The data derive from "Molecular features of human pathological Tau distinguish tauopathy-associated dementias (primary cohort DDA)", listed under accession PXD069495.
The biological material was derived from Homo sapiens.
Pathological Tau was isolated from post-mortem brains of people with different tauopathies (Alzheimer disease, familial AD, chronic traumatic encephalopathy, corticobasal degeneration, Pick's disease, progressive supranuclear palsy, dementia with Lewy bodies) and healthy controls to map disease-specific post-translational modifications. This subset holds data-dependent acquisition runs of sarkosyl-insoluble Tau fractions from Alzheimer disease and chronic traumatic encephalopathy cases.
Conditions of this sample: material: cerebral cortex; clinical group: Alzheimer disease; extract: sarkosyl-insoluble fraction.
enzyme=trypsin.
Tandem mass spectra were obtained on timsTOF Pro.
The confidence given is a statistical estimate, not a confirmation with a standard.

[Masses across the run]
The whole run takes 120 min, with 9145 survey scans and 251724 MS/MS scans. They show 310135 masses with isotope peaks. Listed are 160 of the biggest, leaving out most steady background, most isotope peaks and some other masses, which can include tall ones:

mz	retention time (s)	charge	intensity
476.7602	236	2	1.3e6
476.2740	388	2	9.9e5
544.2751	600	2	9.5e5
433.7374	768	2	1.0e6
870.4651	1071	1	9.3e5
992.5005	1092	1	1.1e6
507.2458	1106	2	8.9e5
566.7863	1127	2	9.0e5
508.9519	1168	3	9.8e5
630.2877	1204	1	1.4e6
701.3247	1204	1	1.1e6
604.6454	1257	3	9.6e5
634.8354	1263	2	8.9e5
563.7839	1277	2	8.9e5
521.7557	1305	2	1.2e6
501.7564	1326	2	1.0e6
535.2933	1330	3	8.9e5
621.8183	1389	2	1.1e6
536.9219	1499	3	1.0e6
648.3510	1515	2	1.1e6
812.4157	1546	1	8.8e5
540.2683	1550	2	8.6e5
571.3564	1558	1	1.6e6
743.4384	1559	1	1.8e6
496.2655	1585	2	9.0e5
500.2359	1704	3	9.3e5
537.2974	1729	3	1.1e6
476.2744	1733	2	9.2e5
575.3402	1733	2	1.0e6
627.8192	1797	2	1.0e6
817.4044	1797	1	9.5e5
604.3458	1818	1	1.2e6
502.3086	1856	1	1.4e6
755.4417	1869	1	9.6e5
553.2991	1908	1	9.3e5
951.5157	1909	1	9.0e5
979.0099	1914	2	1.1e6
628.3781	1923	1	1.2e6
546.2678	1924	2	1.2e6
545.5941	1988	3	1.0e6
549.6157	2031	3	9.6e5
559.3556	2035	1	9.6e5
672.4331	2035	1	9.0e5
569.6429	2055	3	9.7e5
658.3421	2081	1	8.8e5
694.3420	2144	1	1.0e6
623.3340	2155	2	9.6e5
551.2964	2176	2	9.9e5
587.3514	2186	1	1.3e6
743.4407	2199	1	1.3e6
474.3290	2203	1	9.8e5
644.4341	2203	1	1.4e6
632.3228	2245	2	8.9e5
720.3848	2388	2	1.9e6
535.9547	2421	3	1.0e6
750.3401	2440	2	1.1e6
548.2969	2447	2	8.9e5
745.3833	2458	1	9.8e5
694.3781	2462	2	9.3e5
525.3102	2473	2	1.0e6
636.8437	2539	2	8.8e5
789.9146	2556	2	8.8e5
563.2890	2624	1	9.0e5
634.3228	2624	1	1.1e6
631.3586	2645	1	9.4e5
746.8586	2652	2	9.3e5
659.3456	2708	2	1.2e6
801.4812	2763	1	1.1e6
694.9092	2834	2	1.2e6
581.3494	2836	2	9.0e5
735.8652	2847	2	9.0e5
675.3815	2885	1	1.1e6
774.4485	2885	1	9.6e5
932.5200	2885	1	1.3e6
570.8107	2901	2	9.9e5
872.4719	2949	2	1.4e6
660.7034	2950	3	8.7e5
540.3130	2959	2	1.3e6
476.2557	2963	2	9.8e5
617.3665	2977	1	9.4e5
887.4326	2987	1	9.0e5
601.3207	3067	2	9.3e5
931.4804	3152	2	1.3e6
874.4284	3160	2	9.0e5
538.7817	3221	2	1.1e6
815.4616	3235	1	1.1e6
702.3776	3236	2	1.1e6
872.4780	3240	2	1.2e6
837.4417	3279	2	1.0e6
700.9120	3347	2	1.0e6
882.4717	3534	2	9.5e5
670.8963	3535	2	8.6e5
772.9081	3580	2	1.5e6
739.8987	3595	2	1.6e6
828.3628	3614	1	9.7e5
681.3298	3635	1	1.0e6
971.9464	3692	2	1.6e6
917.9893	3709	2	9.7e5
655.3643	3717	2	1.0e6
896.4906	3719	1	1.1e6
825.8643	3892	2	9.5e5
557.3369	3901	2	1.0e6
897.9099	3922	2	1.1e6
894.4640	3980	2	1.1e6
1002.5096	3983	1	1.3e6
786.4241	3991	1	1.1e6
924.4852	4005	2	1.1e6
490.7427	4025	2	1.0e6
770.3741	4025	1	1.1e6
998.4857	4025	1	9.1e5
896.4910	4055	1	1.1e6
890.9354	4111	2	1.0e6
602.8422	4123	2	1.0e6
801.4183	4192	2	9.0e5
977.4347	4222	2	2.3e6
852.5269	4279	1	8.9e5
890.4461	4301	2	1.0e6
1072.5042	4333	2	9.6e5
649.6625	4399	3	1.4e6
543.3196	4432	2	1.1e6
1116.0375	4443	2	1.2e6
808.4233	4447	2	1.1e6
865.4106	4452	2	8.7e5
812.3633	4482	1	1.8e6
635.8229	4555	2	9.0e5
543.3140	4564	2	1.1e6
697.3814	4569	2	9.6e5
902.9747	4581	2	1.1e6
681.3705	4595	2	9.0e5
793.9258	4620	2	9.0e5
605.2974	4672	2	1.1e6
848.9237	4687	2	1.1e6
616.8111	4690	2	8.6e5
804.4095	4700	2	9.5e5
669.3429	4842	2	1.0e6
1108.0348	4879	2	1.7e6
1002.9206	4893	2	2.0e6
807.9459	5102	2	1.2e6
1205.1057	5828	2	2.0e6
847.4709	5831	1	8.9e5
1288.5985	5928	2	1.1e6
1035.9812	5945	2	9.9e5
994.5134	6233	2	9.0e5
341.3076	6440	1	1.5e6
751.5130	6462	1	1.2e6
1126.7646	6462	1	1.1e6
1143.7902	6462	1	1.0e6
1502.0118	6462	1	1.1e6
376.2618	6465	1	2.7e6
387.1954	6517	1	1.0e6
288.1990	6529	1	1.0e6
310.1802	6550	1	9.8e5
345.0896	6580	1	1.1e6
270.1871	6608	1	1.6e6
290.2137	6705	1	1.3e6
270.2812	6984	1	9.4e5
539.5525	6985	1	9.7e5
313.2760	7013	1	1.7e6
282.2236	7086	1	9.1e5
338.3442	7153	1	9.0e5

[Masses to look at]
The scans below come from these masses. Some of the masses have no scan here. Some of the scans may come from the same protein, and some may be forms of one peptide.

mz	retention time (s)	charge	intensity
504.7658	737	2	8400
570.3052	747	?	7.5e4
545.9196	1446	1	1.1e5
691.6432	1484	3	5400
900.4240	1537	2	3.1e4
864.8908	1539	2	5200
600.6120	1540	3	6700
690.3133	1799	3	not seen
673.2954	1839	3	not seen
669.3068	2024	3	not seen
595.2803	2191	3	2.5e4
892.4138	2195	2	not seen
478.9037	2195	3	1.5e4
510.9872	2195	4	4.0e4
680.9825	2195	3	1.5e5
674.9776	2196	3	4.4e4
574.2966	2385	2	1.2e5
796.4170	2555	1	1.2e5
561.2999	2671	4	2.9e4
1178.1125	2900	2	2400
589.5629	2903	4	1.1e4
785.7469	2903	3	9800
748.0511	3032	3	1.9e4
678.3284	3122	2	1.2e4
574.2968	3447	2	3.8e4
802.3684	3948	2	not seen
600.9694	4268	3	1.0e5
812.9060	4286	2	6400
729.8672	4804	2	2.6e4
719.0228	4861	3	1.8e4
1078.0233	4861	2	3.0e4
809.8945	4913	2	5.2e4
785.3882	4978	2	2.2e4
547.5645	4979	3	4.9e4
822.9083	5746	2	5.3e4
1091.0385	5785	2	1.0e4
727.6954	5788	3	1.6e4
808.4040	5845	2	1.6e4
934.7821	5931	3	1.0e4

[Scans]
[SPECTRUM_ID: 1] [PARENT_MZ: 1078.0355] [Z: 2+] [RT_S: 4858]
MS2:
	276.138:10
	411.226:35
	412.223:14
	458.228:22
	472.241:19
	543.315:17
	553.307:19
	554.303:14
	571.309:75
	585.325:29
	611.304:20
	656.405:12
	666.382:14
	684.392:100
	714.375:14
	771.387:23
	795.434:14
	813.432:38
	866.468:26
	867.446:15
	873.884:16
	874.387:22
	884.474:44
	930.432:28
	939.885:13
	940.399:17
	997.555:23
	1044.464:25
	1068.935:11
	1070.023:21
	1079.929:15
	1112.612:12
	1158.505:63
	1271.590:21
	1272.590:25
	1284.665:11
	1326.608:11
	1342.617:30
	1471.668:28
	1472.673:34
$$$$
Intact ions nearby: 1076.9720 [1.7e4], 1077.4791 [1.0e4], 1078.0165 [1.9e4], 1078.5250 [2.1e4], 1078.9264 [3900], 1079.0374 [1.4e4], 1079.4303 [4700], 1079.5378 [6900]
Assignments:
y3	411.226
y5	611.304
y9	1044.464
y10	1158.505
y11	1271.590
y12	1342.617
y13	1471.668
b4	458.228
b5	571.309
b6	684.392
b7	813.432
b8	884.474
b9	997.555
b6-H2O	666.382
b8-H2O	866.468
b8-NH3	867.446
a5	543.315
int. TEQL	472.241
y11 iso1	1272.590
y13 iso1	1472.673
Top hit: VTEQLIEAINNGDFEAYTK
Estimated probability: 99%
From: Calcium/calmodulin-dependent protein kinase type II subunit delta (CAMK2D, Q13557)

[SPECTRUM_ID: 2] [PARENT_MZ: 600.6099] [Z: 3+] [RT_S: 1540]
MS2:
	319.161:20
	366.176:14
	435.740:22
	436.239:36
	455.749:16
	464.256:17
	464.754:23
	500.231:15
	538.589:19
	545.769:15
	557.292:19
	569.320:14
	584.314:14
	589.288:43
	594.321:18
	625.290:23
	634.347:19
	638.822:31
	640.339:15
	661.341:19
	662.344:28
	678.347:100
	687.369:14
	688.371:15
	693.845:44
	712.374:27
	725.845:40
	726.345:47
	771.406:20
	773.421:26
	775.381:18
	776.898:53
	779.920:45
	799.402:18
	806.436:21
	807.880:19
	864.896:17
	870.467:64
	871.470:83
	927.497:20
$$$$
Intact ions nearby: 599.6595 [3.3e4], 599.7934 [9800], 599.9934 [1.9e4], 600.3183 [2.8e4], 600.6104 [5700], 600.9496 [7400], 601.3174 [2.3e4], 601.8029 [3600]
Assignments:
y3	319.161
y6	678.347
y7	806.436
y9++	545.769
y10++	589.288
y11++	638.822
y12++	725.845
y13+++	538.589
y14++	864.896
y10-CH4SO++	557.292
y12-CH4SO++	693.845
int. SHM(ox)K	500.231
y12++ iso1	726.345
Top hit: ADYC(pam)VSHM(ox)KPYVDGK
Estimated probability: 95%
From: Spectrin alpha chain, non-erythrocytic 1 (SPTAN1, Q13813)

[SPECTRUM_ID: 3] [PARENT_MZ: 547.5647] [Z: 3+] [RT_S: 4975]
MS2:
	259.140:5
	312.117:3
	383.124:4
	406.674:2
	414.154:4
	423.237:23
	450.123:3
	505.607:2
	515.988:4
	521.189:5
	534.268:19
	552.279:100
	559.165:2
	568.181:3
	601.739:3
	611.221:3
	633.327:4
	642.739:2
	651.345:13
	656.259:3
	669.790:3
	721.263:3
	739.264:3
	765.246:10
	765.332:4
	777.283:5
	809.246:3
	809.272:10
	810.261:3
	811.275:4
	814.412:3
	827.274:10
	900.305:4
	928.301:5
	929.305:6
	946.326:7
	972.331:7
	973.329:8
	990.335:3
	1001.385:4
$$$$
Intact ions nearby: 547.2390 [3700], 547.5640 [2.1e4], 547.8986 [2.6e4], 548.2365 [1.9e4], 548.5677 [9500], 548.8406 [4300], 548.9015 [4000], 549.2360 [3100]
Assignments:
y3	423.237
y4	552.279
y5	651.345
y6	814.412
b7	827.274
b8	990.335
y2-NH3	259.140
y4-H2O	534.268
y5-H2O	633.327
y10-NH3++	642.739
b7-H2O	809.272
b8-H2O	972.331
b8-H2O iso1	973.329
Top hit: ELPTAFDYVEFTR + an iron(III) ion in place of three protons (+52.911 Da) (site open)
Estimated probability: 40%
From: Spectrin alpha chain, non-erythrocytic 1 (SPTAN1, Q13813), if the peptide is right

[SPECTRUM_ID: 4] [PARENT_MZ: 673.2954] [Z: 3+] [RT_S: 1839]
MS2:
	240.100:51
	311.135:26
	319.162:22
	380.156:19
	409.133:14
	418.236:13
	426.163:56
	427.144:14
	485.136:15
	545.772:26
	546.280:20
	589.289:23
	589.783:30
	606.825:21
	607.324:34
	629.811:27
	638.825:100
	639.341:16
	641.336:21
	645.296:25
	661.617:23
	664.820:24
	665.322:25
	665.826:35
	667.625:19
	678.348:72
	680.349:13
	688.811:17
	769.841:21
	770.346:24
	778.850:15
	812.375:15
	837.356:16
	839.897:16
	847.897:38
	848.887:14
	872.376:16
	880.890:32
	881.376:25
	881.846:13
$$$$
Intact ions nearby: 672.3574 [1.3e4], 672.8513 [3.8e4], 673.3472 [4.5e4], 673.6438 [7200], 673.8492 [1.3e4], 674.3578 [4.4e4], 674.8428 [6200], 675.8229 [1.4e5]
Assignments:
y3	319.162
y4	418.236
y6	678.348
y15++	880.890
y13-H2O++	778.850
y15-NH3++	872.376
b2-H2O	240.100
b3-H2O	311.135
b4-H2O	426.163
b4-NH3	427.144
precursor-NH3+++	667.625
Top hit: EQADYC(triox)VSHMKPYVDGK
Estimated probability: 35%
From: Spectrin alpha chain, non-erythrocytic 1 (SPTAN1, Q13813), if the peptide is right

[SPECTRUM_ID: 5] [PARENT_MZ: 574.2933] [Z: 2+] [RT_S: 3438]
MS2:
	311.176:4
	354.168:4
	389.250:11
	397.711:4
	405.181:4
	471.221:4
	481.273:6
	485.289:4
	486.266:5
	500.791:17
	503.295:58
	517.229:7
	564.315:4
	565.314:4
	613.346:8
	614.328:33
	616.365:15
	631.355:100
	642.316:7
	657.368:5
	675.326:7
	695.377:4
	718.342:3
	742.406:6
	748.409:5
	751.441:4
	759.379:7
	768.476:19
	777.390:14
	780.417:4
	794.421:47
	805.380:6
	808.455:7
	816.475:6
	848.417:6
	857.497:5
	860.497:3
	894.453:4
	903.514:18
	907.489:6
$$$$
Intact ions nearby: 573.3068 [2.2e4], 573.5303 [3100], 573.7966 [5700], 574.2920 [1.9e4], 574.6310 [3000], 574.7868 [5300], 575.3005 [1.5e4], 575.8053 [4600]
Assignments:
y3	389.250
y4	503.295
y5	631.355
y6	794.421
y6++	397.711
y7	907.489
b3	354.168
b4	517.229
y4-H2O	485.289
y4-NH3	486.266
y5-H2O	613.346
y5-NH3	614.328
y6-NH3	777.390
Top hit: (pyro)-EELYQNLTR
Estimated probability: 75%
From: Spectrin alpha chain, non-erythrocytic 1 (SPTAN1, Q13813), if the peptide is right

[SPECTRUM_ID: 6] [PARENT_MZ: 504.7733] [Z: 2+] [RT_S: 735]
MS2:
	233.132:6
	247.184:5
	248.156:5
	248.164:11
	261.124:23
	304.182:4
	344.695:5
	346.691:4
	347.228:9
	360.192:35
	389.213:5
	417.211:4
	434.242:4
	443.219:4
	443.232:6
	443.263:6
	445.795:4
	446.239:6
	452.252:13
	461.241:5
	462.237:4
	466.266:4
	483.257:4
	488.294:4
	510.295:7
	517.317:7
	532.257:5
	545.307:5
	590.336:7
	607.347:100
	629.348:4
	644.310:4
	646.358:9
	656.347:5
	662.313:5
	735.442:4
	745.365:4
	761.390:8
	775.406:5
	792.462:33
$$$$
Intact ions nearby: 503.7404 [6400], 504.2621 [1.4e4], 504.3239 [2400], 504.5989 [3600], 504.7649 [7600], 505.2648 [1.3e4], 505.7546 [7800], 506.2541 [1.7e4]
Assignments:
y2	248.164
y3	347.228
y4	510.295
y5	607.347
y5++	304.182
y6	735.442
y7	792.462
b6	662.313
b7	761.390
y8-H2O++	452.252
b6-H2O	644.310
int. PY	261.124
int. PYV	360.192
int. GKPY	446.239
int. PYVT	461.241
Top hit: SEGKPYVTK
Estimated probability: 99%
From: Spectrin alpha chain, non-erythrocytic 1 (SPTAN1, Q13813)

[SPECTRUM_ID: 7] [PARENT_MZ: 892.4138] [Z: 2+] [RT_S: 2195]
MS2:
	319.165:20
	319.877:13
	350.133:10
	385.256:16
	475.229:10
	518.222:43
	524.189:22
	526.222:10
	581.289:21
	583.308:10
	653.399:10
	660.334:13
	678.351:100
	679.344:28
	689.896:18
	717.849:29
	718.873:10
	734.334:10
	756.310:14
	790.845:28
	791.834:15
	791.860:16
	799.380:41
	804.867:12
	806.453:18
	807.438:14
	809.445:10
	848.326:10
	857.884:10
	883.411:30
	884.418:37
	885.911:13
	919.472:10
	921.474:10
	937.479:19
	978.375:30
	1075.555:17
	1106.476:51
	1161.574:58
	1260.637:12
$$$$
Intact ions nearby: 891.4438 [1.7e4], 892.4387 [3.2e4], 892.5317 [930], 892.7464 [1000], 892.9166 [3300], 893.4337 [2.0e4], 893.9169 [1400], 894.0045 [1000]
Compared with scan 2, the neutral mass is about 15.99 Da lighter. The peaks in common include that scan's y3, y6 and y7. Moved by the same mass, divided by the ion's charge: scan 2's y12++ to 717.849.
Assignments:
y3	319.165
y5	581.289
y6	678.351
y7	806.453
y8	937.479
y10	1161.574
y11	1260.637
y12++	717.849
y13++	799.380
b3	350.133
b4	524.189
b8	978.375
b9	1106.476
b13++	790.845
y6-H2O	660.334
y8-H2O	919.472
precursor-H2O++	883.411
Top hit: ADYC(pam)VSHMKPYVDGK
Estimated probability: 99%
From: Spectrin alpha chain, non-erythrocytic 1 (SPTAN1, Q13813)

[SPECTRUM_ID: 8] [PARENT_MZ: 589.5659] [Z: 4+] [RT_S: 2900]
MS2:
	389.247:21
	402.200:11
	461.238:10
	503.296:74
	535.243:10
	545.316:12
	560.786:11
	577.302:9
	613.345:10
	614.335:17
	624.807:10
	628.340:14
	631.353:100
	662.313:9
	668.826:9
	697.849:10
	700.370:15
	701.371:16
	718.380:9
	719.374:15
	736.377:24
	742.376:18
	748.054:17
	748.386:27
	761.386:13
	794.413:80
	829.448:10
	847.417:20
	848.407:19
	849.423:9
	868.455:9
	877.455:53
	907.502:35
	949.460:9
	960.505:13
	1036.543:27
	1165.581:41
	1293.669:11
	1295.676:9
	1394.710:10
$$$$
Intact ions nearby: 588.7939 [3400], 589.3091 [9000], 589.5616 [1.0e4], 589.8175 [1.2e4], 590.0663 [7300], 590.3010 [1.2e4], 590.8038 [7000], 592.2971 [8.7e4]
Assignments:
y3	389.247
y4	503.296
y5	631.353
y6	794.413
y7	907.502
y8	1036.543
y9	1165.581
y10	1293.669
y11	1394.710
y14++	877.455
y19+++	748.054
y5-H2O	613.345
y5-NH3	614.335
y14-H2O++	868.455
int. SEGK	402.200
int. PYVT	461.238
int. PYVTKE	718.380
y19+++ iso1	748.386
Top hit: LSSEGKPYVTKEELYQNLTR
Estimated probability: 99%
From: Spectrin alpha chain, non-erythrocytic 1 (SPTAN1, Q13813)

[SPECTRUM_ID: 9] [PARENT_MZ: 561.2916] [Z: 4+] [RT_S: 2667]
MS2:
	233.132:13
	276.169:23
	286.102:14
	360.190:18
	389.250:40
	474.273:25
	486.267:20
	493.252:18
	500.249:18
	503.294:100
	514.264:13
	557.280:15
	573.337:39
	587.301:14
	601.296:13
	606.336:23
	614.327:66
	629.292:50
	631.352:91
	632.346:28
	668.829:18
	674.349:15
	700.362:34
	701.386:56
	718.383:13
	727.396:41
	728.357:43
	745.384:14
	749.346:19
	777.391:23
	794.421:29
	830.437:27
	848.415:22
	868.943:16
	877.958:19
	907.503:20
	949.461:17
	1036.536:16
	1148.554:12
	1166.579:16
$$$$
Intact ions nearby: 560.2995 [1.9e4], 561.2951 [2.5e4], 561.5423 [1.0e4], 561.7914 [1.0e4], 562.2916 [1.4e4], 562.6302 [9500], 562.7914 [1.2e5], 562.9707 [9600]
Compared with scan 8, the neutral mass is about 113.10 Da lighter. Recurring here: scan 8's y3, y4, y5, y6, y7 and y8.
Assignments:
y2	276.169
y3	389.250
y4	503.294
y5	631.352
y6	794.421
y7	907.503
y8	1036.536
b7	749.346
b8	848.415
b9	949.461
y4-NH3	486.267
y5-NH3	614.327
y6-NH3	777.391
y9-NH3	1148.554
y14-NH3++	868.943
b3-H2O	286.102
int. PYV	360.190
Top hit: SSEGKPYVTKEELYQNLTR
Estimated probability: 99%
From: Spectrin alpha chain, non-erythrocytic 1 (SPTAN1, Q13813)

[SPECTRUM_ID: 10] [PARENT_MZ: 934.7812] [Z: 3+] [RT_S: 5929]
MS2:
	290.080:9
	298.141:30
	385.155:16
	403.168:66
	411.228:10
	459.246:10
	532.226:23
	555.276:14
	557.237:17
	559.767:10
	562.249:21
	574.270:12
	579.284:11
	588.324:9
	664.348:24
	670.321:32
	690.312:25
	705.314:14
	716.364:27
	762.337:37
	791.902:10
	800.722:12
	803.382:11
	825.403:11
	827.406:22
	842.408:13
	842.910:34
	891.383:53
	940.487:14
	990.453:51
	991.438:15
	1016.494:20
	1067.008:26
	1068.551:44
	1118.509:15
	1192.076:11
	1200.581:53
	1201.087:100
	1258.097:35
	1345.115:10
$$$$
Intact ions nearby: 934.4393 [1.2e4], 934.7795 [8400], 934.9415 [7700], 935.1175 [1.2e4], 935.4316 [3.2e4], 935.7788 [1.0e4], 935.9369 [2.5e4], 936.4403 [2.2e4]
Assignments:
y3	459.246
y4	574.270
y5	705.314
y6	762.337
y7	891.383
y8	990.453
y15++	842.910
y18++	1016.494
y19++	1067.008
y22++	1200.581
y22+++	800.722
y23++	1258.097
y24++	1345.115
b3	403.168
b5	557.237
b6	670.321
b8	842.408
b10	1118.509
y22-NH3++	1192.076
b3-H2O	385.155
int. C(pam)D	290.080
int. PEA	298.141
y22++ iso1	1201.087
Top hit: IC(pam)DPGLTAFEPEALGNLVEGMDFHR
Estimated probability: 99%
From: Calcium/calmodulin-dependent protein kinase type II subunit delta (CAMK2D, Q13557)

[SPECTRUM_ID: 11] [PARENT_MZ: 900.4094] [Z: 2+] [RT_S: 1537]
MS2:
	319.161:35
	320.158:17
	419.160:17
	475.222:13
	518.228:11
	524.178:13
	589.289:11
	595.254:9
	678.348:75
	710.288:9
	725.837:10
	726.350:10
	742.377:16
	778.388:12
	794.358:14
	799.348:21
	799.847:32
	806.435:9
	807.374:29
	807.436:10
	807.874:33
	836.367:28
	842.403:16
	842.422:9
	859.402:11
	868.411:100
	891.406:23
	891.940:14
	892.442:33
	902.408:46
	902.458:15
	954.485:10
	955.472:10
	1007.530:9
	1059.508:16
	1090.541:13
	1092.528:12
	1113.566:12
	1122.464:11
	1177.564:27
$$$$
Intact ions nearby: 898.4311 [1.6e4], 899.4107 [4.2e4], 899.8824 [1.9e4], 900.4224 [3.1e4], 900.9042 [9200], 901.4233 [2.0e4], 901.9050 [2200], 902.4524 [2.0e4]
The same neutral mass as scan 2, at another charge and at about the same time. Recurring here: that scan's y3, y6, y7, y10++ and y12++.
Assignments:
y3	319.161
y6	678.348
y7	806.435
y9	1090.541
y10	1177.564
y10++	589.289
y12++	725.837
y13++	807.374
b4	524.178
b6	710.288
b9	1122.464
y10-CH4SO	1113.566
precursor-CH4SO++	868.411
precursor-H2O++	891.406
y13++ iso1	807.874
Top hit: ADYC(pam)VSHM(ox)KPYVDGK
Estimated probability: 98%
From: Spectrin alpha chain, non-erythrocytic 1 (SPTAN1, Q13813)

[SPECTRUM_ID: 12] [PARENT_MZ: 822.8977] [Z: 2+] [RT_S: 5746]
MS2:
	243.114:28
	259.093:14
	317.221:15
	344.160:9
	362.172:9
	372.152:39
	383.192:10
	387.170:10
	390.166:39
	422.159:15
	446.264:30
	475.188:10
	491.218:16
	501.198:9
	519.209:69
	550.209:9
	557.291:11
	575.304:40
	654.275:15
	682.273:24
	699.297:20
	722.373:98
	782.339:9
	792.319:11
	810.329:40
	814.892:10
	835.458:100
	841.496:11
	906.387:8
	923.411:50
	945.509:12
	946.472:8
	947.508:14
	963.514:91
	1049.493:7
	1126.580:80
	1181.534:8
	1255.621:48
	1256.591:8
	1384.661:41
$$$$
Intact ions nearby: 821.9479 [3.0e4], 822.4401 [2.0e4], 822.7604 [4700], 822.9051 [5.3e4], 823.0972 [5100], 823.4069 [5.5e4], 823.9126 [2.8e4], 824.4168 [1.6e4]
Assignments:
y3	317.221
y4	446.264
y5	575.304
y6	722.373
y7	835.458
y8	963.514
y9	1126.580
y10	1255.621
b3	390.166
b4	519.209
b5	682.273
b6	810.329
b7	923.411
y5-H2O	557.291
y8-H2O	945.509
b3-H2O	372.152
b4-H2O	501.198
b6-H2O	792.319
b7-NH3	906.387
a3	362.172
a4	491.218
a5	654.275
a6	782.339
int. EE	259.093
Top hit: (+26)-FTDEYQLFEELGK
Estimated probability: 85%
From: Calcium/calmodulin-dependent protein kinase type II subunit delta (CAMK2D, Q13557)

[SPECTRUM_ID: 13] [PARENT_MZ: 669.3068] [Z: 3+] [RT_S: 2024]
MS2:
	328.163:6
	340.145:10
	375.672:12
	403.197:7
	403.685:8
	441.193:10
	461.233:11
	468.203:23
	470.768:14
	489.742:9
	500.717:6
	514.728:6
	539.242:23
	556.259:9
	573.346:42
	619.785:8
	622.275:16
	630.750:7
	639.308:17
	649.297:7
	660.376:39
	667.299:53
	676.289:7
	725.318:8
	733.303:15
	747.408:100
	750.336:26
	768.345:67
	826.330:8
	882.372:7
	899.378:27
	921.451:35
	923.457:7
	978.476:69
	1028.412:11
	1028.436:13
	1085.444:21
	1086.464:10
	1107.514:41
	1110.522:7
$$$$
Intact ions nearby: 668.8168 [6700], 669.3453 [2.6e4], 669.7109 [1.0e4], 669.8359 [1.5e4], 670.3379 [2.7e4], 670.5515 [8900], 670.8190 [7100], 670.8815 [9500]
Assignments:
y5	573.346
y6	660.376
y7	747.408
y8	921.451
y8++	461.233
y9	978.476
y9++	489.742
y10	1107.514
y11++	619.785
y15+++	556.259
b3	340.145
b4	468.203
b5	539.242
b6	667.299
b7	768.345
b8	899.378
b9	1028.436
b10	1085.444
b6-H2O	649.297
b7-H2O	750.336
b7-H2O++	375.672
b8-NH3	882.372
b8-H2O++	441.193
a6	639.308
int. QAQ	328.163
Top hit: AMHQAQTMEGC(pam)SSPMVVK
Estimated probability: 99%
From: CUGBP Elav-like family member 1 (CELF1, Q92879)

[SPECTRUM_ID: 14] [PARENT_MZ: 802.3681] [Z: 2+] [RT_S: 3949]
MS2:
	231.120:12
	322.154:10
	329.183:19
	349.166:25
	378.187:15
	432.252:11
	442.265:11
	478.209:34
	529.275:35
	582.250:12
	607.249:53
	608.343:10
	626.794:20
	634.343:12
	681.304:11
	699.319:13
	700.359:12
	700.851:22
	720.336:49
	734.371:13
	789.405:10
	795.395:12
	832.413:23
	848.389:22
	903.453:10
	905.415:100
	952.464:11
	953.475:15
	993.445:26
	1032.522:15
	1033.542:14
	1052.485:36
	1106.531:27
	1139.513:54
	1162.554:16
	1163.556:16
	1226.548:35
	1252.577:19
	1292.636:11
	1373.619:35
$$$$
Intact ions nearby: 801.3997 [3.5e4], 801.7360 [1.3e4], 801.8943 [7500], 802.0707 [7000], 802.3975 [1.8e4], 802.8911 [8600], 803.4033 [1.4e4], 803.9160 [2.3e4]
Assignments:
y2	349.166
y3	478.209
y4	607.249
y5	720.336
y6	848.389
y7	905.415
y8	1052.485
y9	1139.513
y10	1226.548
y11	1373.619
b2	231.120
b3	378.187
b6	699.319
b6-H2O	681.304
Top hit: VMFSSFGQIEEC(pam)R
Estimated probability: 99%
From: CUGBP Elav-like family member 1 (CELF1, Q92879)

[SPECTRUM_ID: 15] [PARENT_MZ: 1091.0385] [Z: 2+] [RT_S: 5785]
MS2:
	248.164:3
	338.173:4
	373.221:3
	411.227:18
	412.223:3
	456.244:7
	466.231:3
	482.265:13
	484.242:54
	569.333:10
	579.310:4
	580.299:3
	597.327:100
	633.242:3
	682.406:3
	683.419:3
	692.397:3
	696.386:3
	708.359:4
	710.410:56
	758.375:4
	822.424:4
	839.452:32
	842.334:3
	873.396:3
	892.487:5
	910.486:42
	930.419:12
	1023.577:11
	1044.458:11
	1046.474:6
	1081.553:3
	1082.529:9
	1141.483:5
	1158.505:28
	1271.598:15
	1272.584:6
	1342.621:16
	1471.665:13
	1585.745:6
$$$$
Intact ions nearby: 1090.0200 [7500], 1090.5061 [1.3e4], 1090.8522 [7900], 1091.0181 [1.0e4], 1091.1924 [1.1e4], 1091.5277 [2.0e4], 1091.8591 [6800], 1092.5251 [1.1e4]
Against scan 1, the neutral mass is about 26.01 Da heavier. Shared peaks include that scan's y3, y9, y10, y11, y12 and y13. Shifted by that mass: that scan's b4 to 484.242, b5 to 597.327, b6 to 710.410, b7 to 839.452, b8 to 910.486.
Assignments:
y2	248.164
y3	411.227
y4	482.265
y6	758.375
y7	873.396
y8	930.419
y9	1044.458
y10	1158.505
y11	1271.598
y12	1342.621
y13	1471.665
b4	484.242
b5	597.327
b6	710.410
b7	839.452
b8	910.486
b9	1023.577
y10-NH3	1141.483
b3-H2O	338.173
b4-H2O	466.231
b5-H2O	579.310
b5-NH3	580.299
b6-H2O	692.397
b7-NH3	822.424
b8-H2O	892.487
a4	456.244
a5	569.333
precursor-NH3++	1082.529
Top hit: (+26)-VTEQLIEAINNGDFEAYTK
Estimated probability: 90%
From: Calcium/calmodulin-dependent protein kinase type II subunit delta (CAMK2D, Q13557)

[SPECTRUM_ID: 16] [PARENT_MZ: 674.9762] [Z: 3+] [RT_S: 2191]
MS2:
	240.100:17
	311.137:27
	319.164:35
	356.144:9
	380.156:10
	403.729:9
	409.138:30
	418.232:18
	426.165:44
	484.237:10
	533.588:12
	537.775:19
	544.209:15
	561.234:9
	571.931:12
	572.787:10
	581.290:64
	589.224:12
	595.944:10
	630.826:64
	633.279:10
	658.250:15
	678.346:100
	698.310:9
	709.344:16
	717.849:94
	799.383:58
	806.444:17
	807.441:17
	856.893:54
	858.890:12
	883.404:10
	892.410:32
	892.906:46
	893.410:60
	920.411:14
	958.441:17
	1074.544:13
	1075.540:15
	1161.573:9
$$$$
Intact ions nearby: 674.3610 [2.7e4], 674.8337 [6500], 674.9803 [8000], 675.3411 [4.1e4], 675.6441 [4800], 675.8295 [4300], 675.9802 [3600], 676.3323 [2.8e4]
Compared with scan 7, the neutral mass is about 239.09 Da heavier. Shared peaks include that scan's y3, y5, y6, y7, y10, y12++ and y13++. Moved by the same mass: scan 7's b3 to 589.224 (b5 here).
Assignments:
y3	319.164
y4	418.232
y5	581.290
y6	678.346
y7	806.444
y7++	403.729
y9	1074.544
y9++	537.775
y10	1161.573
y11++	630.826
y12++	717.849
y13++	799.383
y14++	856.893
y15++	892.410
b2	240.100
b3	311.137
b4	426.165
b5	589.224
y10-NH3++	572.787
y12-NH3++	709.344
y15-H2O++	883.404
b4-NH3	409.138
a5	561.234
int. SHMK	484.237
y7 iso1	807.441
y15++ iso1	892.906
y15++ iso2	893.410
y9 iso1	1075.540
Top hit: (pyro)-EQADYC(pam)VSHMKPYVDGK
Estimated probability: 75%
From: Spectrin alpha chain, non-erythrocytic 1 (SPTAN1, Q13813), if the peptide is right

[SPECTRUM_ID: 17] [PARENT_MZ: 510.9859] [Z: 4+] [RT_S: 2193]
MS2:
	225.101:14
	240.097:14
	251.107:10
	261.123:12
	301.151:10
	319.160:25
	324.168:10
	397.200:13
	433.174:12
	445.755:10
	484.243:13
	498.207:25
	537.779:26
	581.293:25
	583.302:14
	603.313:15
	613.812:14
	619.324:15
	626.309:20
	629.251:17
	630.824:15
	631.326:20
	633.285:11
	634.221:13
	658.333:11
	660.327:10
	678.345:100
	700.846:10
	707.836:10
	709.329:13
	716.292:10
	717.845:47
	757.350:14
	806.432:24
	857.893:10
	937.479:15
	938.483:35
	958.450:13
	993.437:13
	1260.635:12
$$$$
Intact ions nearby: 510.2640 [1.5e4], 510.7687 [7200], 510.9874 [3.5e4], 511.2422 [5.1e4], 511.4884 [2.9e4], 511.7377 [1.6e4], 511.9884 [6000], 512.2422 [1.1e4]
Compared with scan 7, this peptide measures about 257.10 Da heavier. Shared peaks include scan 7's y3, y5, y6, y8, y11 and y12++.
Assignments:
y3	319.160
y5	581.293
y6	678.345
y7	806.432
y8	937.479
y9++	537.779
y11	1260.635
y11++	630.824
y12++	717.845
y6-H2O	660.327
y12-NH3++	709.329
b2-H2O	240.097
a3	301.151
int. PY	261.123
int. VSH	324.168
int. HMK	397.200
y11++ iso1	631.326
Top hit: EQADYC(pam)VSHMKPYVDGK
Estimated probability: 99%
From: Spectrin alpha chain, non-erythrocytic 1 (SPTAN1, Q13813)

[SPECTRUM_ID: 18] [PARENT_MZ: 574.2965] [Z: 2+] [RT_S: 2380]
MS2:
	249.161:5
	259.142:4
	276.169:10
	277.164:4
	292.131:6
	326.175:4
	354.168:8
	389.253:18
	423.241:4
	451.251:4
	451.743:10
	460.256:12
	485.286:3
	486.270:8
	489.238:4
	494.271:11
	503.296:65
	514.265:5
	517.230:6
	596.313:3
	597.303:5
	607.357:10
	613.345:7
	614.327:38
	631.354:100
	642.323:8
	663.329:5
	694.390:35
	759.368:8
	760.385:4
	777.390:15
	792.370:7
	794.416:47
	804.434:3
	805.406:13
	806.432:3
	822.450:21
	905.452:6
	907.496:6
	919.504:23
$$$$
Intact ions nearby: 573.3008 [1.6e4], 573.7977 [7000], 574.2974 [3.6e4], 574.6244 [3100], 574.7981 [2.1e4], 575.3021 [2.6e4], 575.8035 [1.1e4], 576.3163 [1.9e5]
Assignments:
y2	276.169
y3	389.253
y4	503.296
y5	631.354
y6	794.416
y7	907.496
b3	354.168
b4	517.230
y2-NH3	259.142
y4-H2O	485.286
y4-NH3	486.270
y5-H2O	613.345
y5-NH3	614.327
y6-NH3	777.390
a3	326.175
a4	489.238
int. YQ	292.131
Top hit: EE(-h2o)LYQNLTR
Estimated probability: 45%
Other candidates: E(-h2o)ELYQNLTR (prob. 45%)
From: Spectrin alpha chain, non-erythrocytic 1 (SPTAN1, Q13813)

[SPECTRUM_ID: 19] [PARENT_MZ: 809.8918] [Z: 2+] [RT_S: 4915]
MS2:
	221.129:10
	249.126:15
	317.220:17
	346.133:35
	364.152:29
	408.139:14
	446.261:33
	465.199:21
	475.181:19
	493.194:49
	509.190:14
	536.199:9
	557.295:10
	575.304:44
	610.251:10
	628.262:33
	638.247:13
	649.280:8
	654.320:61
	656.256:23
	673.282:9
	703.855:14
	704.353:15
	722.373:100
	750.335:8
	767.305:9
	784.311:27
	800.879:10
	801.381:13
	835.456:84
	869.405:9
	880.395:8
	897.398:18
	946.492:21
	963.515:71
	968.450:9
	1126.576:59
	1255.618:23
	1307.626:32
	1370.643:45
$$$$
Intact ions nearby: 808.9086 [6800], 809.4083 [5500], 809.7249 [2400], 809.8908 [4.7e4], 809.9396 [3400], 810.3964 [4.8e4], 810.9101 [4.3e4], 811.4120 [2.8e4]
Compared with scan 12, the neutral mass is about 26.01 Da lighter. Shared peaks include scan 12's y3, y4, y5, y6, y7, y8, y9 and y10. Moved by the same mass: scan 12's b3 to 364.152, b4 to 493.194, b5 to 656.256, b6 to 784.311, b7 to 897.398.
Assignments:
y3	317.220
y4	446.261
y5	575.304
y6	722.373
y7	835.456
y8	963.515
y9	1126.576
y10	1255.618
y11	1370.643
b2	249.126
b3	364.152
b4	493.194
b5	656.256
b6	784.311
b7	897.398
y5-H2O	557.295
y6-H2O	704.353
y8-NH3	946.492
b4-H2O	475.181
b5-H2O	638.247
a2	221.129
a4	465.199
a5	628.262
a7	869.405
precursor-H2O++	800.879
precursor-NH3++	801.381
int. DEY	408.139
int. TDEY	509.190
int. DEYQ	536.199
Top hit: FTDEYQLFEELGK
Estimated probability: 99%
From: Calcium/calmodulin-dependent protein kinase type II subunit delta (CAMK2D, Q13557)

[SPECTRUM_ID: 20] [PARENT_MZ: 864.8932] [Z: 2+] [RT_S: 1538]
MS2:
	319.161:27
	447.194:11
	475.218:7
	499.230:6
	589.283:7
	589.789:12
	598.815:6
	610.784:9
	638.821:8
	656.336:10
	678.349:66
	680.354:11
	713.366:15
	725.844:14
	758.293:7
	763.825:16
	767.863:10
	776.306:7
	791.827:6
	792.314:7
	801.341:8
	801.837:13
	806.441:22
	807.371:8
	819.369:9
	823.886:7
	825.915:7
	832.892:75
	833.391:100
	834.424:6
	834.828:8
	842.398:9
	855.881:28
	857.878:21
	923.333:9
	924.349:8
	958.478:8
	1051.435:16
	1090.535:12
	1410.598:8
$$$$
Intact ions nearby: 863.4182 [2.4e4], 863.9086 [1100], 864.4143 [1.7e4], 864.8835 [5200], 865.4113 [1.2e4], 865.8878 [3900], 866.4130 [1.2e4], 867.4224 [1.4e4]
Relative to scan 11, this peptide measures about 71.03 Da lighter. Recurring here: scan 11's y3, y6, y7, y9, y10++, y12++ and y13++. Moved by the same mass: scan 11's b9 to 1051.435 (b8 here).
Assignments:
y3	319.161
y6	678.349
y7	806.441
y9	1090.535
y10++	589.283
y11++	638.821
y12++	725.844
y13++	807.371
b6	776.306
b7	923.333
b8	1051.435
b11	1410.598
b13++	791.827
b6-H2O	758.293
precursor-CH4SO++	832.892
precursor-H2O++	855.881
int. PYVD	475.218
precursor-CH4SO++ iso1	833.391
Top hit: DYC(pam)VSHM(ox)KPYVDGK
Estimated probability: 99%
From: Spectrin alpha chain, non-erythrocytic 1 (SPTAN1, Q13813)

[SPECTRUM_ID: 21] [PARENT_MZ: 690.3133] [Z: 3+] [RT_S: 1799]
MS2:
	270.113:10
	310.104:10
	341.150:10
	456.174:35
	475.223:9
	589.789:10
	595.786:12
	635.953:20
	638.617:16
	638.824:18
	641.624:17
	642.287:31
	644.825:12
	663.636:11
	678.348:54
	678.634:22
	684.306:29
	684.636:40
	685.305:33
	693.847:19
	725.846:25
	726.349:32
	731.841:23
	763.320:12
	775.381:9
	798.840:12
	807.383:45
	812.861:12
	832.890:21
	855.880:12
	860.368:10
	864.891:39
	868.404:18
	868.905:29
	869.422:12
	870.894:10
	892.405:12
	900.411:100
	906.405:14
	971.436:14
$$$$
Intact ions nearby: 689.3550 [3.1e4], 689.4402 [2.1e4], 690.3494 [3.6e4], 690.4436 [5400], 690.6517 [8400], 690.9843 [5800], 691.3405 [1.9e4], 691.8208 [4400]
Assignments:
y6	678.348
y11++	644.825
y12++	731.841
y14++	870.894
y15++	906.405
precursor-H2O+++	684.306
precursor-NH3+++	684.636
int. PYVD	475.223
Top hit: EQADYC(pam)VS(fo)HMKPYVDGK
Estimated probability: 25%
Other candidates: EQADYC(pam)VSHMK(fo)PYVDGK (prob. 15%)
From: Spectrin alpha chain, non-erythrocytic 1 (SPTAN1, Q13813), if the peptide is right

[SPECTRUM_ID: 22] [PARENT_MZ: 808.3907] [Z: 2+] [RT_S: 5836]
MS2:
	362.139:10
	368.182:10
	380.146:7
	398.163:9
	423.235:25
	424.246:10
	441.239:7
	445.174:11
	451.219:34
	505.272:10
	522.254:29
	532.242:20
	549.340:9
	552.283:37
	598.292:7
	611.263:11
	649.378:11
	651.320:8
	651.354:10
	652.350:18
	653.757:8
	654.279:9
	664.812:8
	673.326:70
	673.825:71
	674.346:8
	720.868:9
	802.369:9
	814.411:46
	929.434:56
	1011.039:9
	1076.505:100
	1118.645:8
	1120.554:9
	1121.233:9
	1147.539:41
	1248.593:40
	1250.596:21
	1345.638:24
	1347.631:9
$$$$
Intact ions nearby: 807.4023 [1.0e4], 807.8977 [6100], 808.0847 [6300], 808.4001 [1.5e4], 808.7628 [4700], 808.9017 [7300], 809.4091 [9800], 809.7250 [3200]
Assignments:
y3	423.235
y4	552.283
y5	651.354
y6	814.411
y7	929.434
y8	1076.505
y9	1147.539
y10	1248.593
y11	1345.638
y11++	673.326
b3	368.182
b7	802.369
y11-NH3++	664.812
y12-H2O++	720.868
b4-H2O	451.219
b5-H2O	522.254
int. PTAFD	532.242
y11++ iso1	673.825
Top hit: (fo)-ELPTAFDYVEFTR
Estimated probability: 85%
From: Spectrin alpha chain, non-erythrocytic 1 (SPTAN1, Q13813)

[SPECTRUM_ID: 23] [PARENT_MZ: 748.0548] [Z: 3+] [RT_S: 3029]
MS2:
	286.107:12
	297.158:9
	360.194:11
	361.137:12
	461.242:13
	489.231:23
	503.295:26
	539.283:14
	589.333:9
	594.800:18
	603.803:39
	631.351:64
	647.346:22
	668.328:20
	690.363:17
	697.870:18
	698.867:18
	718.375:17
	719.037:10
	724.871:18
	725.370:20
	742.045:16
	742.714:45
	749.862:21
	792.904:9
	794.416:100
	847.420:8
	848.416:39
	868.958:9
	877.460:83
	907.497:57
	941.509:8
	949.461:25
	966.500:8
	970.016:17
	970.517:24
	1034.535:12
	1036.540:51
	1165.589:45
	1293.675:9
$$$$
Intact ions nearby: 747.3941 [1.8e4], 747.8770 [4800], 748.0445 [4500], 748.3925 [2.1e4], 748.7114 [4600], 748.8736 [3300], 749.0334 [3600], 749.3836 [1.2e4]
Same neutral mass as scan 9, at another charge, but 6 min later. Shared peaks include that scan's b8, b9, y4, y5, y6, y7 and y8.
Assignments:
y4	503.295
y5	631.351
y6	794.416
y7	907.497
y8	1036.540
y9	1165.589
y10	1293.675
y10++	647.346
y11++	697.870
y14++	877.460
y15++	941.509
y16++	970.016
y18+++	719.037
b4	361.137
b5	489.231
b8	848.416
b9	949.461
b10++	539.283
b11++	603.803
b12++	668.328
b13++	724.871
y14-NH3++	868.958
b3-H2O	286.107
b11-H2O++	594.800
precursor-H2O+++	742.045
int. PYV	360.194
int. PYVT	461.242
int. PYVTK	589.333
int. PYVTKE	718.375
b13++ iso1	725.370
y16++ iso1	970.517
Top hit: SSEGKPYVTKEELYQNLTR
Estimated probability: 99%
From: Spectrin alpha chain, non-erythrocytic 1 (SPTAN1, Q13813)

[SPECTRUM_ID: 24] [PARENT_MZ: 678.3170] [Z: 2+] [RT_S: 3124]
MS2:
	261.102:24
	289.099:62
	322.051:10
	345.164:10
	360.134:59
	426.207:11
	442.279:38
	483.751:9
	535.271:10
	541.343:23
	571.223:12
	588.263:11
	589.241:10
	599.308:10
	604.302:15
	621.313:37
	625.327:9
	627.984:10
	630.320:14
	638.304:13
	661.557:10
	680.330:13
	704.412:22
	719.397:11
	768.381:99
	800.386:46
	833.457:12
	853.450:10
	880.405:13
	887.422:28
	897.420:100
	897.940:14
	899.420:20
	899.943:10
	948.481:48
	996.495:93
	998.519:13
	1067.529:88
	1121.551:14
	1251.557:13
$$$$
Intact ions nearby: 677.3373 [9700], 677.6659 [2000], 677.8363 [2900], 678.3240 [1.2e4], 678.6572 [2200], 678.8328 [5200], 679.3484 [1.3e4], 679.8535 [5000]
Assignments:
y5	621.313
y6	768.381
y7	897.420
y8	996.495
y9	1067.529
b2	289.099
b3	360.134
y7-NH3	880.405
b5-NH3	571.223
a2	261.102
Top hit: NC(pam)AVEFNFGQR
Estimated probability: 99%
From: Heterogeneous nuclear ribonucleoprotein U-like protein 1 (HNRNPUL1, Q9BUJ2)

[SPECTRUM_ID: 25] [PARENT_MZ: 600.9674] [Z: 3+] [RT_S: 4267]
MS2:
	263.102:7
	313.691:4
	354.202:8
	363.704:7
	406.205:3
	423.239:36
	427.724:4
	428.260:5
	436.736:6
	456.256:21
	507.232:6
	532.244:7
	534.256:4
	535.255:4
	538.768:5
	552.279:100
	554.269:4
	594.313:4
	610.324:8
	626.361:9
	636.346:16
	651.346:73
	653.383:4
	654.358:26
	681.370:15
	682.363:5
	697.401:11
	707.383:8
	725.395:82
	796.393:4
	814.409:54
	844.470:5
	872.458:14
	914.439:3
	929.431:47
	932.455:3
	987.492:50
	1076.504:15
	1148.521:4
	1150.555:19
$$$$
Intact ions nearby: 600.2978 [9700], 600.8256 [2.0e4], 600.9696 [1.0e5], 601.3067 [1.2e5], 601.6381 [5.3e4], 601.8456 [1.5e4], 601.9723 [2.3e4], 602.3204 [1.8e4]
Compared with scan 22, the neutral mass is about 185.11 Da heavier. The peaks in common include scan 22's y3, y4, y5, y6, y7 and y8. Shifted by that mass: that scan's b7 to 987.492 (b9 here).
Assignments:
y3	423.239
y4	552.279
y5	651.346
y6	814.409
y7	929.431
y8	1076.504
b4	456.256
b6	654.358
b7	725.395
b8	872.458
b8++	436.736
b9	987.492
b10	1150.555
y3-NH3	406.205
y4-NH3	535.255
y6-H2O	796.393
b6-H2O	636.346
b7-H2O	707.383
b8-H2O++	427.724
a4	428.260
a6	626.361
a7	697.401
a8	844.470
int. FD	263.102
int. PTAFD	532.244
Top hit: GRELPTAFDYVEFTR
Estimated probability: 99%
From: Spectrin alpha chain, non-erythrocytic 1 (SPTAN1, Q13813)

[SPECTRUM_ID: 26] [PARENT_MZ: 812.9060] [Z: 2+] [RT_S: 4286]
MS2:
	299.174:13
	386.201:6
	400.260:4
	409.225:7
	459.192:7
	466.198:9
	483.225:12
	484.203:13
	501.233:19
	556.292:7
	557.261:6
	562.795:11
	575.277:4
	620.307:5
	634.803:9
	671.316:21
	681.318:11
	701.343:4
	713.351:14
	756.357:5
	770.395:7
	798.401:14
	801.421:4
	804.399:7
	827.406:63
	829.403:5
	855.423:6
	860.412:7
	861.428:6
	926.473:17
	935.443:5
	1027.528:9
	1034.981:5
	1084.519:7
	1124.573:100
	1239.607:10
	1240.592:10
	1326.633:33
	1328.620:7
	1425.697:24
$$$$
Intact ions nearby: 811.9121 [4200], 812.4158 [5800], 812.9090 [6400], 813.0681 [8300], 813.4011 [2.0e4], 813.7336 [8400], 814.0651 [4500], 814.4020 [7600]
Assignments:
y3	409.225
y4	556.292
y5	671.316
y6	770.395
y7	827.406
y8	926.473
y9	1027.528
y10	1124.573
y10++	562.795
y11	1239.607
y11++	620.307
y12	1326.633
y13	1425.697
y13++	713.351
b3	299.174
b4	386.201
b5	501.233
b8	798.401
b9	855.423
b5-H2O	483.225
b5-NH3	484.203
b7-H2O	681.318
precursor-NH3++	804.399
Top hit: AQVSDPTVGVDFFSR
Estimated probability: 99%
From: Ras-related protein Rab-39B (RAB39B, Q96DA2)

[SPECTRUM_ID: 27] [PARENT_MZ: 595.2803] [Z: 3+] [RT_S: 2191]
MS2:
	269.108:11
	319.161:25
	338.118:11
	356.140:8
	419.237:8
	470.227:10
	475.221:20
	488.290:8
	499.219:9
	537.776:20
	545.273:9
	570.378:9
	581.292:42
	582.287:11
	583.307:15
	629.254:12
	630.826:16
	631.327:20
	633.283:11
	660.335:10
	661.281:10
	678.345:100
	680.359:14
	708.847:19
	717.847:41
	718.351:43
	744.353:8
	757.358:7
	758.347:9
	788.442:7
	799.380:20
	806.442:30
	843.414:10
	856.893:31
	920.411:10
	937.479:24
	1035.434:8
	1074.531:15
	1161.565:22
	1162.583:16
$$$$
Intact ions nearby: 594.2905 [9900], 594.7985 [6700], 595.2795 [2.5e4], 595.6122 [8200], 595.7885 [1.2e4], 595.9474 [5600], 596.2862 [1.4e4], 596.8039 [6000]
The same neutral mass as scan 7, in a different charge state and at about the same time. Shared peaks include that scan's y3, y5, y6, y7, y8, y10, y12++ and y13++.
Assignments:
y3	319.161
y5	581.292
y6	678.345
y7	806.442
y8	937.479
y9	1074.531
y9++	537.776
y10	1161.565
y11++	630.826
y12++	717.847
y13++	799.380
y14++	856.893
y6-H2O	660.335
y12-H2O++	708.847
int. HM	269.108
int. YC(pam)	338.118
int. SHM	356.140
int. PYVD	475.221
int. KPYV	488.290
y11++ iso1	631.327
y12++ iso1	718.351
Top hit: ADYC(pam)VSHMKPYVDGK
Estimated probability: 99%
From: Spectrin alpha chain, non-erythrocytic 1 (SPTAN1, Q13813)

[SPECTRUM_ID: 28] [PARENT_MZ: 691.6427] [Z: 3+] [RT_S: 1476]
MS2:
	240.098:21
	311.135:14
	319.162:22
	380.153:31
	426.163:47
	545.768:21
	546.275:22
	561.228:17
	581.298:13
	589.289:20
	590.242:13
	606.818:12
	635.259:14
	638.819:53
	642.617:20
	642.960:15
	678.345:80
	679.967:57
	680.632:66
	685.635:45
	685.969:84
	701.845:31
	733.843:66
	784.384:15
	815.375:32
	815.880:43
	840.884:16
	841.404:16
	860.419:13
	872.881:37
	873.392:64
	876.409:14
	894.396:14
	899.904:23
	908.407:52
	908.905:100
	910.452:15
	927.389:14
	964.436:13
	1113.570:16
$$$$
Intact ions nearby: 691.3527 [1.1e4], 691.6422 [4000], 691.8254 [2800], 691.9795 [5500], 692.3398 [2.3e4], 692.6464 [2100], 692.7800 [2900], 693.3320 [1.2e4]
Assignments: none
Top hit: none found

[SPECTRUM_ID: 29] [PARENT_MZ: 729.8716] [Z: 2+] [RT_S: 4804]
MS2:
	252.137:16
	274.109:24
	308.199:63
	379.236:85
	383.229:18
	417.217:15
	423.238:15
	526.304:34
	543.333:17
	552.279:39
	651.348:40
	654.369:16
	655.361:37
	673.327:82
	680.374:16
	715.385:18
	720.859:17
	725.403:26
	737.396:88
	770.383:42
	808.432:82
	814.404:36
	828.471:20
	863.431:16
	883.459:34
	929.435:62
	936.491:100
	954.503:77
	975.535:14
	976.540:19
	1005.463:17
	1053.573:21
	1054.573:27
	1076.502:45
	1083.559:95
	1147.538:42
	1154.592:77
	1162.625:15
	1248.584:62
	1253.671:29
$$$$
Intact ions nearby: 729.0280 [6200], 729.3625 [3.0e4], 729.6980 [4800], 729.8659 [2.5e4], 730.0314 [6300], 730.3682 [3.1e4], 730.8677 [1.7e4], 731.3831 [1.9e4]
Relative to scan 25, this peptide measures about 342.15 Da lighter. The peaks in common include scan 25's y3, y4, y5, y6, y7 and y8.
Assignments:
y3	423.238
y4	552.279
y5	651.348
y6	814.404
y7	929.435
y8	1076.502
y9	1147.538
y10	1248.584
y11++	673.327
b4	383.229
precursor-H2O++	720.859
Top hit: LPTAFDYVEFTR
Estimated probability: 99%
From: Spectrin alpha chain, non-erythrocytic 1 (SPTAN1, Q13813)

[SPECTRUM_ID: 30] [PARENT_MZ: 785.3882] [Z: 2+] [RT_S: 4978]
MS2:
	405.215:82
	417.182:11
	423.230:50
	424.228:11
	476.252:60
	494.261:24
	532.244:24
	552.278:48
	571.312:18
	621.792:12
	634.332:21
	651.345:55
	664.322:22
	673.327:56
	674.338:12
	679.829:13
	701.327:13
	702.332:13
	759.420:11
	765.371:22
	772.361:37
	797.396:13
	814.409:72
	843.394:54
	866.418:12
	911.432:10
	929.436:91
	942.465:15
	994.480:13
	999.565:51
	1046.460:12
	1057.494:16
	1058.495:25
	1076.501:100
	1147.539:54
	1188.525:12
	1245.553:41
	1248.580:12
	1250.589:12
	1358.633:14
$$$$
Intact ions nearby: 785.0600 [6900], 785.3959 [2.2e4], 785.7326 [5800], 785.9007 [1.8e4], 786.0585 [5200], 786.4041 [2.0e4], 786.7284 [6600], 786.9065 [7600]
Relative to scan 22, the neutral mass is about 46.01 Da lighter. The peaks in common include scan 22's y4, y5, y6, y7, y8, y10 and y11++.
Assignments:
y4	552.278
y5	651.345
y6	814.409
y7	929.436
y8	1076.501
y10	1248.580
y11++	673.327
b4	423.230
b5	494.261
b10	1147.539
y7-H2O	911.432
y8-H2O	1058.495
y11-H2O++	664.322
b4-H2O	405.215
b5-H2O	476.252
int. PTAFD	532.244
Top hit: (pyro)-ELPTAFDYVEFTR
Estimated probability: 75%
From: Spectrin alpha chain, non-erythrocytic 1 (SPTAN1, Q13813), if the peptide is right

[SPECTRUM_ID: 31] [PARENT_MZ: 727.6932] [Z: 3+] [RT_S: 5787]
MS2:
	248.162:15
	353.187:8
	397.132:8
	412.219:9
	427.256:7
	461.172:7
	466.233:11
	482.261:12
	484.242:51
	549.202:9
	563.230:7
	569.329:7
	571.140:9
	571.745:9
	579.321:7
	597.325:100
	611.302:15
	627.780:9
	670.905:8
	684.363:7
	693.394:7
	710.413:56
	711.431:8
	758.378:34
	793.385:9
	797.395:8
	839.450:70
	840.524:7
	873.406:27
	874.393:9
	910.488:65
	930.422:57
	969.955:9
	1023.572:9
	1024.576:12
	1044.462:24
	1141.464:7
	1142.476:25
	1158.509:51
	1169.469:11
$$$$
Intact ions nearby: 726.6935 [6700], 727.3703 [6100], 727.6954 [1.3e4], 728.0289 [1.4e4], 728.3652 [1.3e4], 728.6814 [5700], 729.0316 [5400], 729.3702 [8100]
Same neutral mass as scan 15, at another charge and at about the same time. Shared peaks include that scan's b9, y2, y4, y6, y7, y8, y9 and y10.
Assignments:
y2	248.162
y4	482.261
y5	611.302
y6	758.378
y7	873.406
y8	930.422
y9	1044.462
y10	1158.509
b4	484.242
b5	597.325
b6	710.413
b7	839.450
b8	910.488
b9	1023.572
y10-NH3	1141.464
y11-NH3++	627.780
b4-H2O	466.233
b5-H2O	579.321
b6-NH3	693.394
a5	569.329
int. LIEA	427.256
b9 iso1	1024.576
Top hit: (+26)-VTEQLIEAINNGDFEAYTK
Estimated probability: 85%
From: Calcium/calmodulin-dependent protein kinase type II subunit delta (CAMK2D, Q13557)

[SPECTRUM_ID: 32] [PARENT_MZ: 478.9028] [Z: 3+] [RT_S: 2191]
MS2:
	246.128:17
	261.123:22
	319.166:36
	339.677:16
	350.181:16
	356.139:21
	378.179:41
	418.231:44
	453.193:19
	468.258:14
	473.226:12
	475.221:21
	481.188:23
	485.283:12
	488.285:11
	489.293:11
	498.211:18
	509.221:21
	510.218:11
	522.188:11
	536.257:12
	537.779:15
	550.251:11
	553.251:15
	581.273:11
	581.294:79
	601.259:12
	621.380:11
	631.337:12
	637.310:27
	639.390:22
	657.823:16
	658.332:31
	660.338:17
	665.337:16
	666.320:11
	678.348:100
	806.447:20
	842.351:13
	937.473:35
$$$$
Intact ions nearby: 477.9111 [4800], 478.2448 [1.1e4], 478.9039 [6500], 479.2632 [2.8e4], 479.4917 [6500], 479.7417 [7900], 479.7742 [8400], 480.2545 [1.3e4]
Compared with scan 7, this peptide measures about 349.13 Da lighter. Recurring here: that scan's y3, y5, y6, y7 and y8.
Assignments:
y3	319.166
y4	418.231
y5	581.294
y6	678.348
y6++	339.677
y7	806.447
y8	937.473
y9++	537.779
b4	498.211
y6-H2O	660.338
b9-NH3++	550.251
a2	246.128
precursor-NH3+++	473.226
int. PY	261.123
int. SHM	356.139
int. PYVD	475.221
int. KPYV	488.285
Top hit: C(pam)VSHMKPYVDGK
Estimated probability: 99%
From: Spectrin alpha chain, non-erythrocytic 1 (SPTAN1, Q13813)

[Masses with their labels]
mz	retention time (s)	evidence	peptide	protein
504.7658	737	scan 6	SEGKPYVTK	SPTAN1
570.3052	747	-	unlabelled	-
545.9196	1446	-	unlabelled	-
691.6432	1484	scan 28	unlabelled	-
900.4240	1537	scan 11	ADYC(pam)VSHM(ox)KPYVDGK	SPTAN1
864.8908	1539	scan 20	DYC(pam)VSHM(ox)KPYVDGK	SPTAN1
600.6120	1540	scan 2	ADYC(pam)VSHM(ox)KPYVDGK	SPTAN1
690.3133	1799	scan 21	EQADYC(pam)VS(fo)HMKPYVDGK (only a guess)	SPTAN1, if the peptide is right
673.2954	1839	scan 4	EQADYC(triox)VSHMKPYVDGK (only a guess)	SPTAN1, if the peptide is right
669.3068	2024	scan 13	AMHQAQTMEGC(pam)SSPMVVK	CELF1
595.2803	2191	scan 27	ADYC(pam)VSHMKPYVDGK	SPTAN1
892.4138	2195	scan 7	ADYC(pam)VSHMKPYVDGK	SPTAN1
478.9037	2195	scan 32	C(pam)VSHMKPYVDGK	SPTAN1
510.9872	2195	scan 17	EQADYC(pam)VSHMKPYVDGK	SPTAN1
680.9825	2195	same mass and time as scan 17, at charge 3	EQADYC(pam)VSHMKPYVDGK	SPTAN1
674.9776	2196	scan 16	(pyro)-EQADYC(pam)VSHMKPYVDGK (uncertain)	SPTAN1, if the peptide is right
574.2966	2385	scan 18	EE(-h2o)LYQNLTR (site uncertain)	SPTAN1
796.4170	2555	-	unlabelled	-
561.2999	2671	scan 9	SSEGKPYVTKEELYQNLTR	SPTAN1
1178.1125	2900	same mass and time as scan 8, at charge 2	LSSEGKPYVTKEELYQNLTR	SPTAN1
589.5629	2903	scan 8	LSSEGKPYVTKEELYQNLTR	SPTAN1
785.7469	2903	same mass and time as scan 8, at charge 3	LSSEGKPYVTKEELYQNLTR	SPTAN1
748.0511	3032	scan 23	SSEGKPYVTKEELYQNLTR	SPTAN1
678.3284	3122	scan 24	NC(pam)AVEFNFGQR	HNRNPUL1
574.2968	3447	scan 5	(pyro)-EELYQNLTR (uncertain)	SPTAN1, if the peptide is right
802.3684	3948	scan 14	VMFSSFGQIEEC(pam)R	CELF1
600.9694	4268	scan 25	GRELPTAFDYVEFTR	SPTAN1
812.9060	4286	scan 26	AQVSDPTVGVDFFSR	RAB39B
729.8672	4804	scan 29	LPTAFDYVEFTR	SPTAN1
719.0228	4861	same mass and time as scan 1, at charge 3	VTEQLIEAINNGDFEAYTK	CAMK2D
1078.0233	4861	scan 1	VTEQLIEAINNGDFEAYTK	CAMK2D
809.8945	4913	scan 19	FTDEYQLFEELGK	CAMK2D
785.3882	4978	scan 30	(pyro)-ELPTAFDYVEFTR (uncertain)	SPTAN1, if the peptide is right
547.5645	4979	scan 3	ELPTAFDYVEFTR with an iron(III) ion in place of three protons (+52.911 Da) (unlocalised) (only a guess)	SPTAN1, if the peptide is right
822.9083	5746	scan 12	(+26)-FTDEYQLFEELGK	CAMK2D
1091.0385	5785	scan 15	(+26)-VTEQLIEAINNGDFEAYTK	CAMK2D
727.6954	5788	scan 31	(+26)-VTEQLIEAINNGDFEAYTK	CAMK2D
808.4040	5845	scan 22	(fo)-ELPTAFDYVEFTR	SPTAN1
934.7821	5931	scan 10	IC(pam)DPGLTAFEPEALGNLVEGMDFHR	CAMK2D

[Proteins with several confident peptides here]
- Scans 1, 10, 12, 15, 19 and 31: 3 peptides of Calcium/calmodulin-dependent protein kinase type II subunit delta (CAMK2D, Q13557). These scans cover residues 10-22 and 353-396 of its 499 residues.
- Scans 2, 6, 7, 8, 9, 11, 17, 18, 20, 22, 23, 25, 27, 29 and 32: 11 peptides of Spectrin alpha chain, non-erythrocytic 1 (SPTAN1, Q13813). These scans cover residues 2416-2467 of its 2472 residues. Scans 3, 4, 5, 16, 21 and 30 may belong here too.
- Scans 13 and 14: 2 peptides of CUGBP Elav-like family member 1 (CELF1, Q92879). These scans cover residues 126-138 and 167-184 of its 486 residues.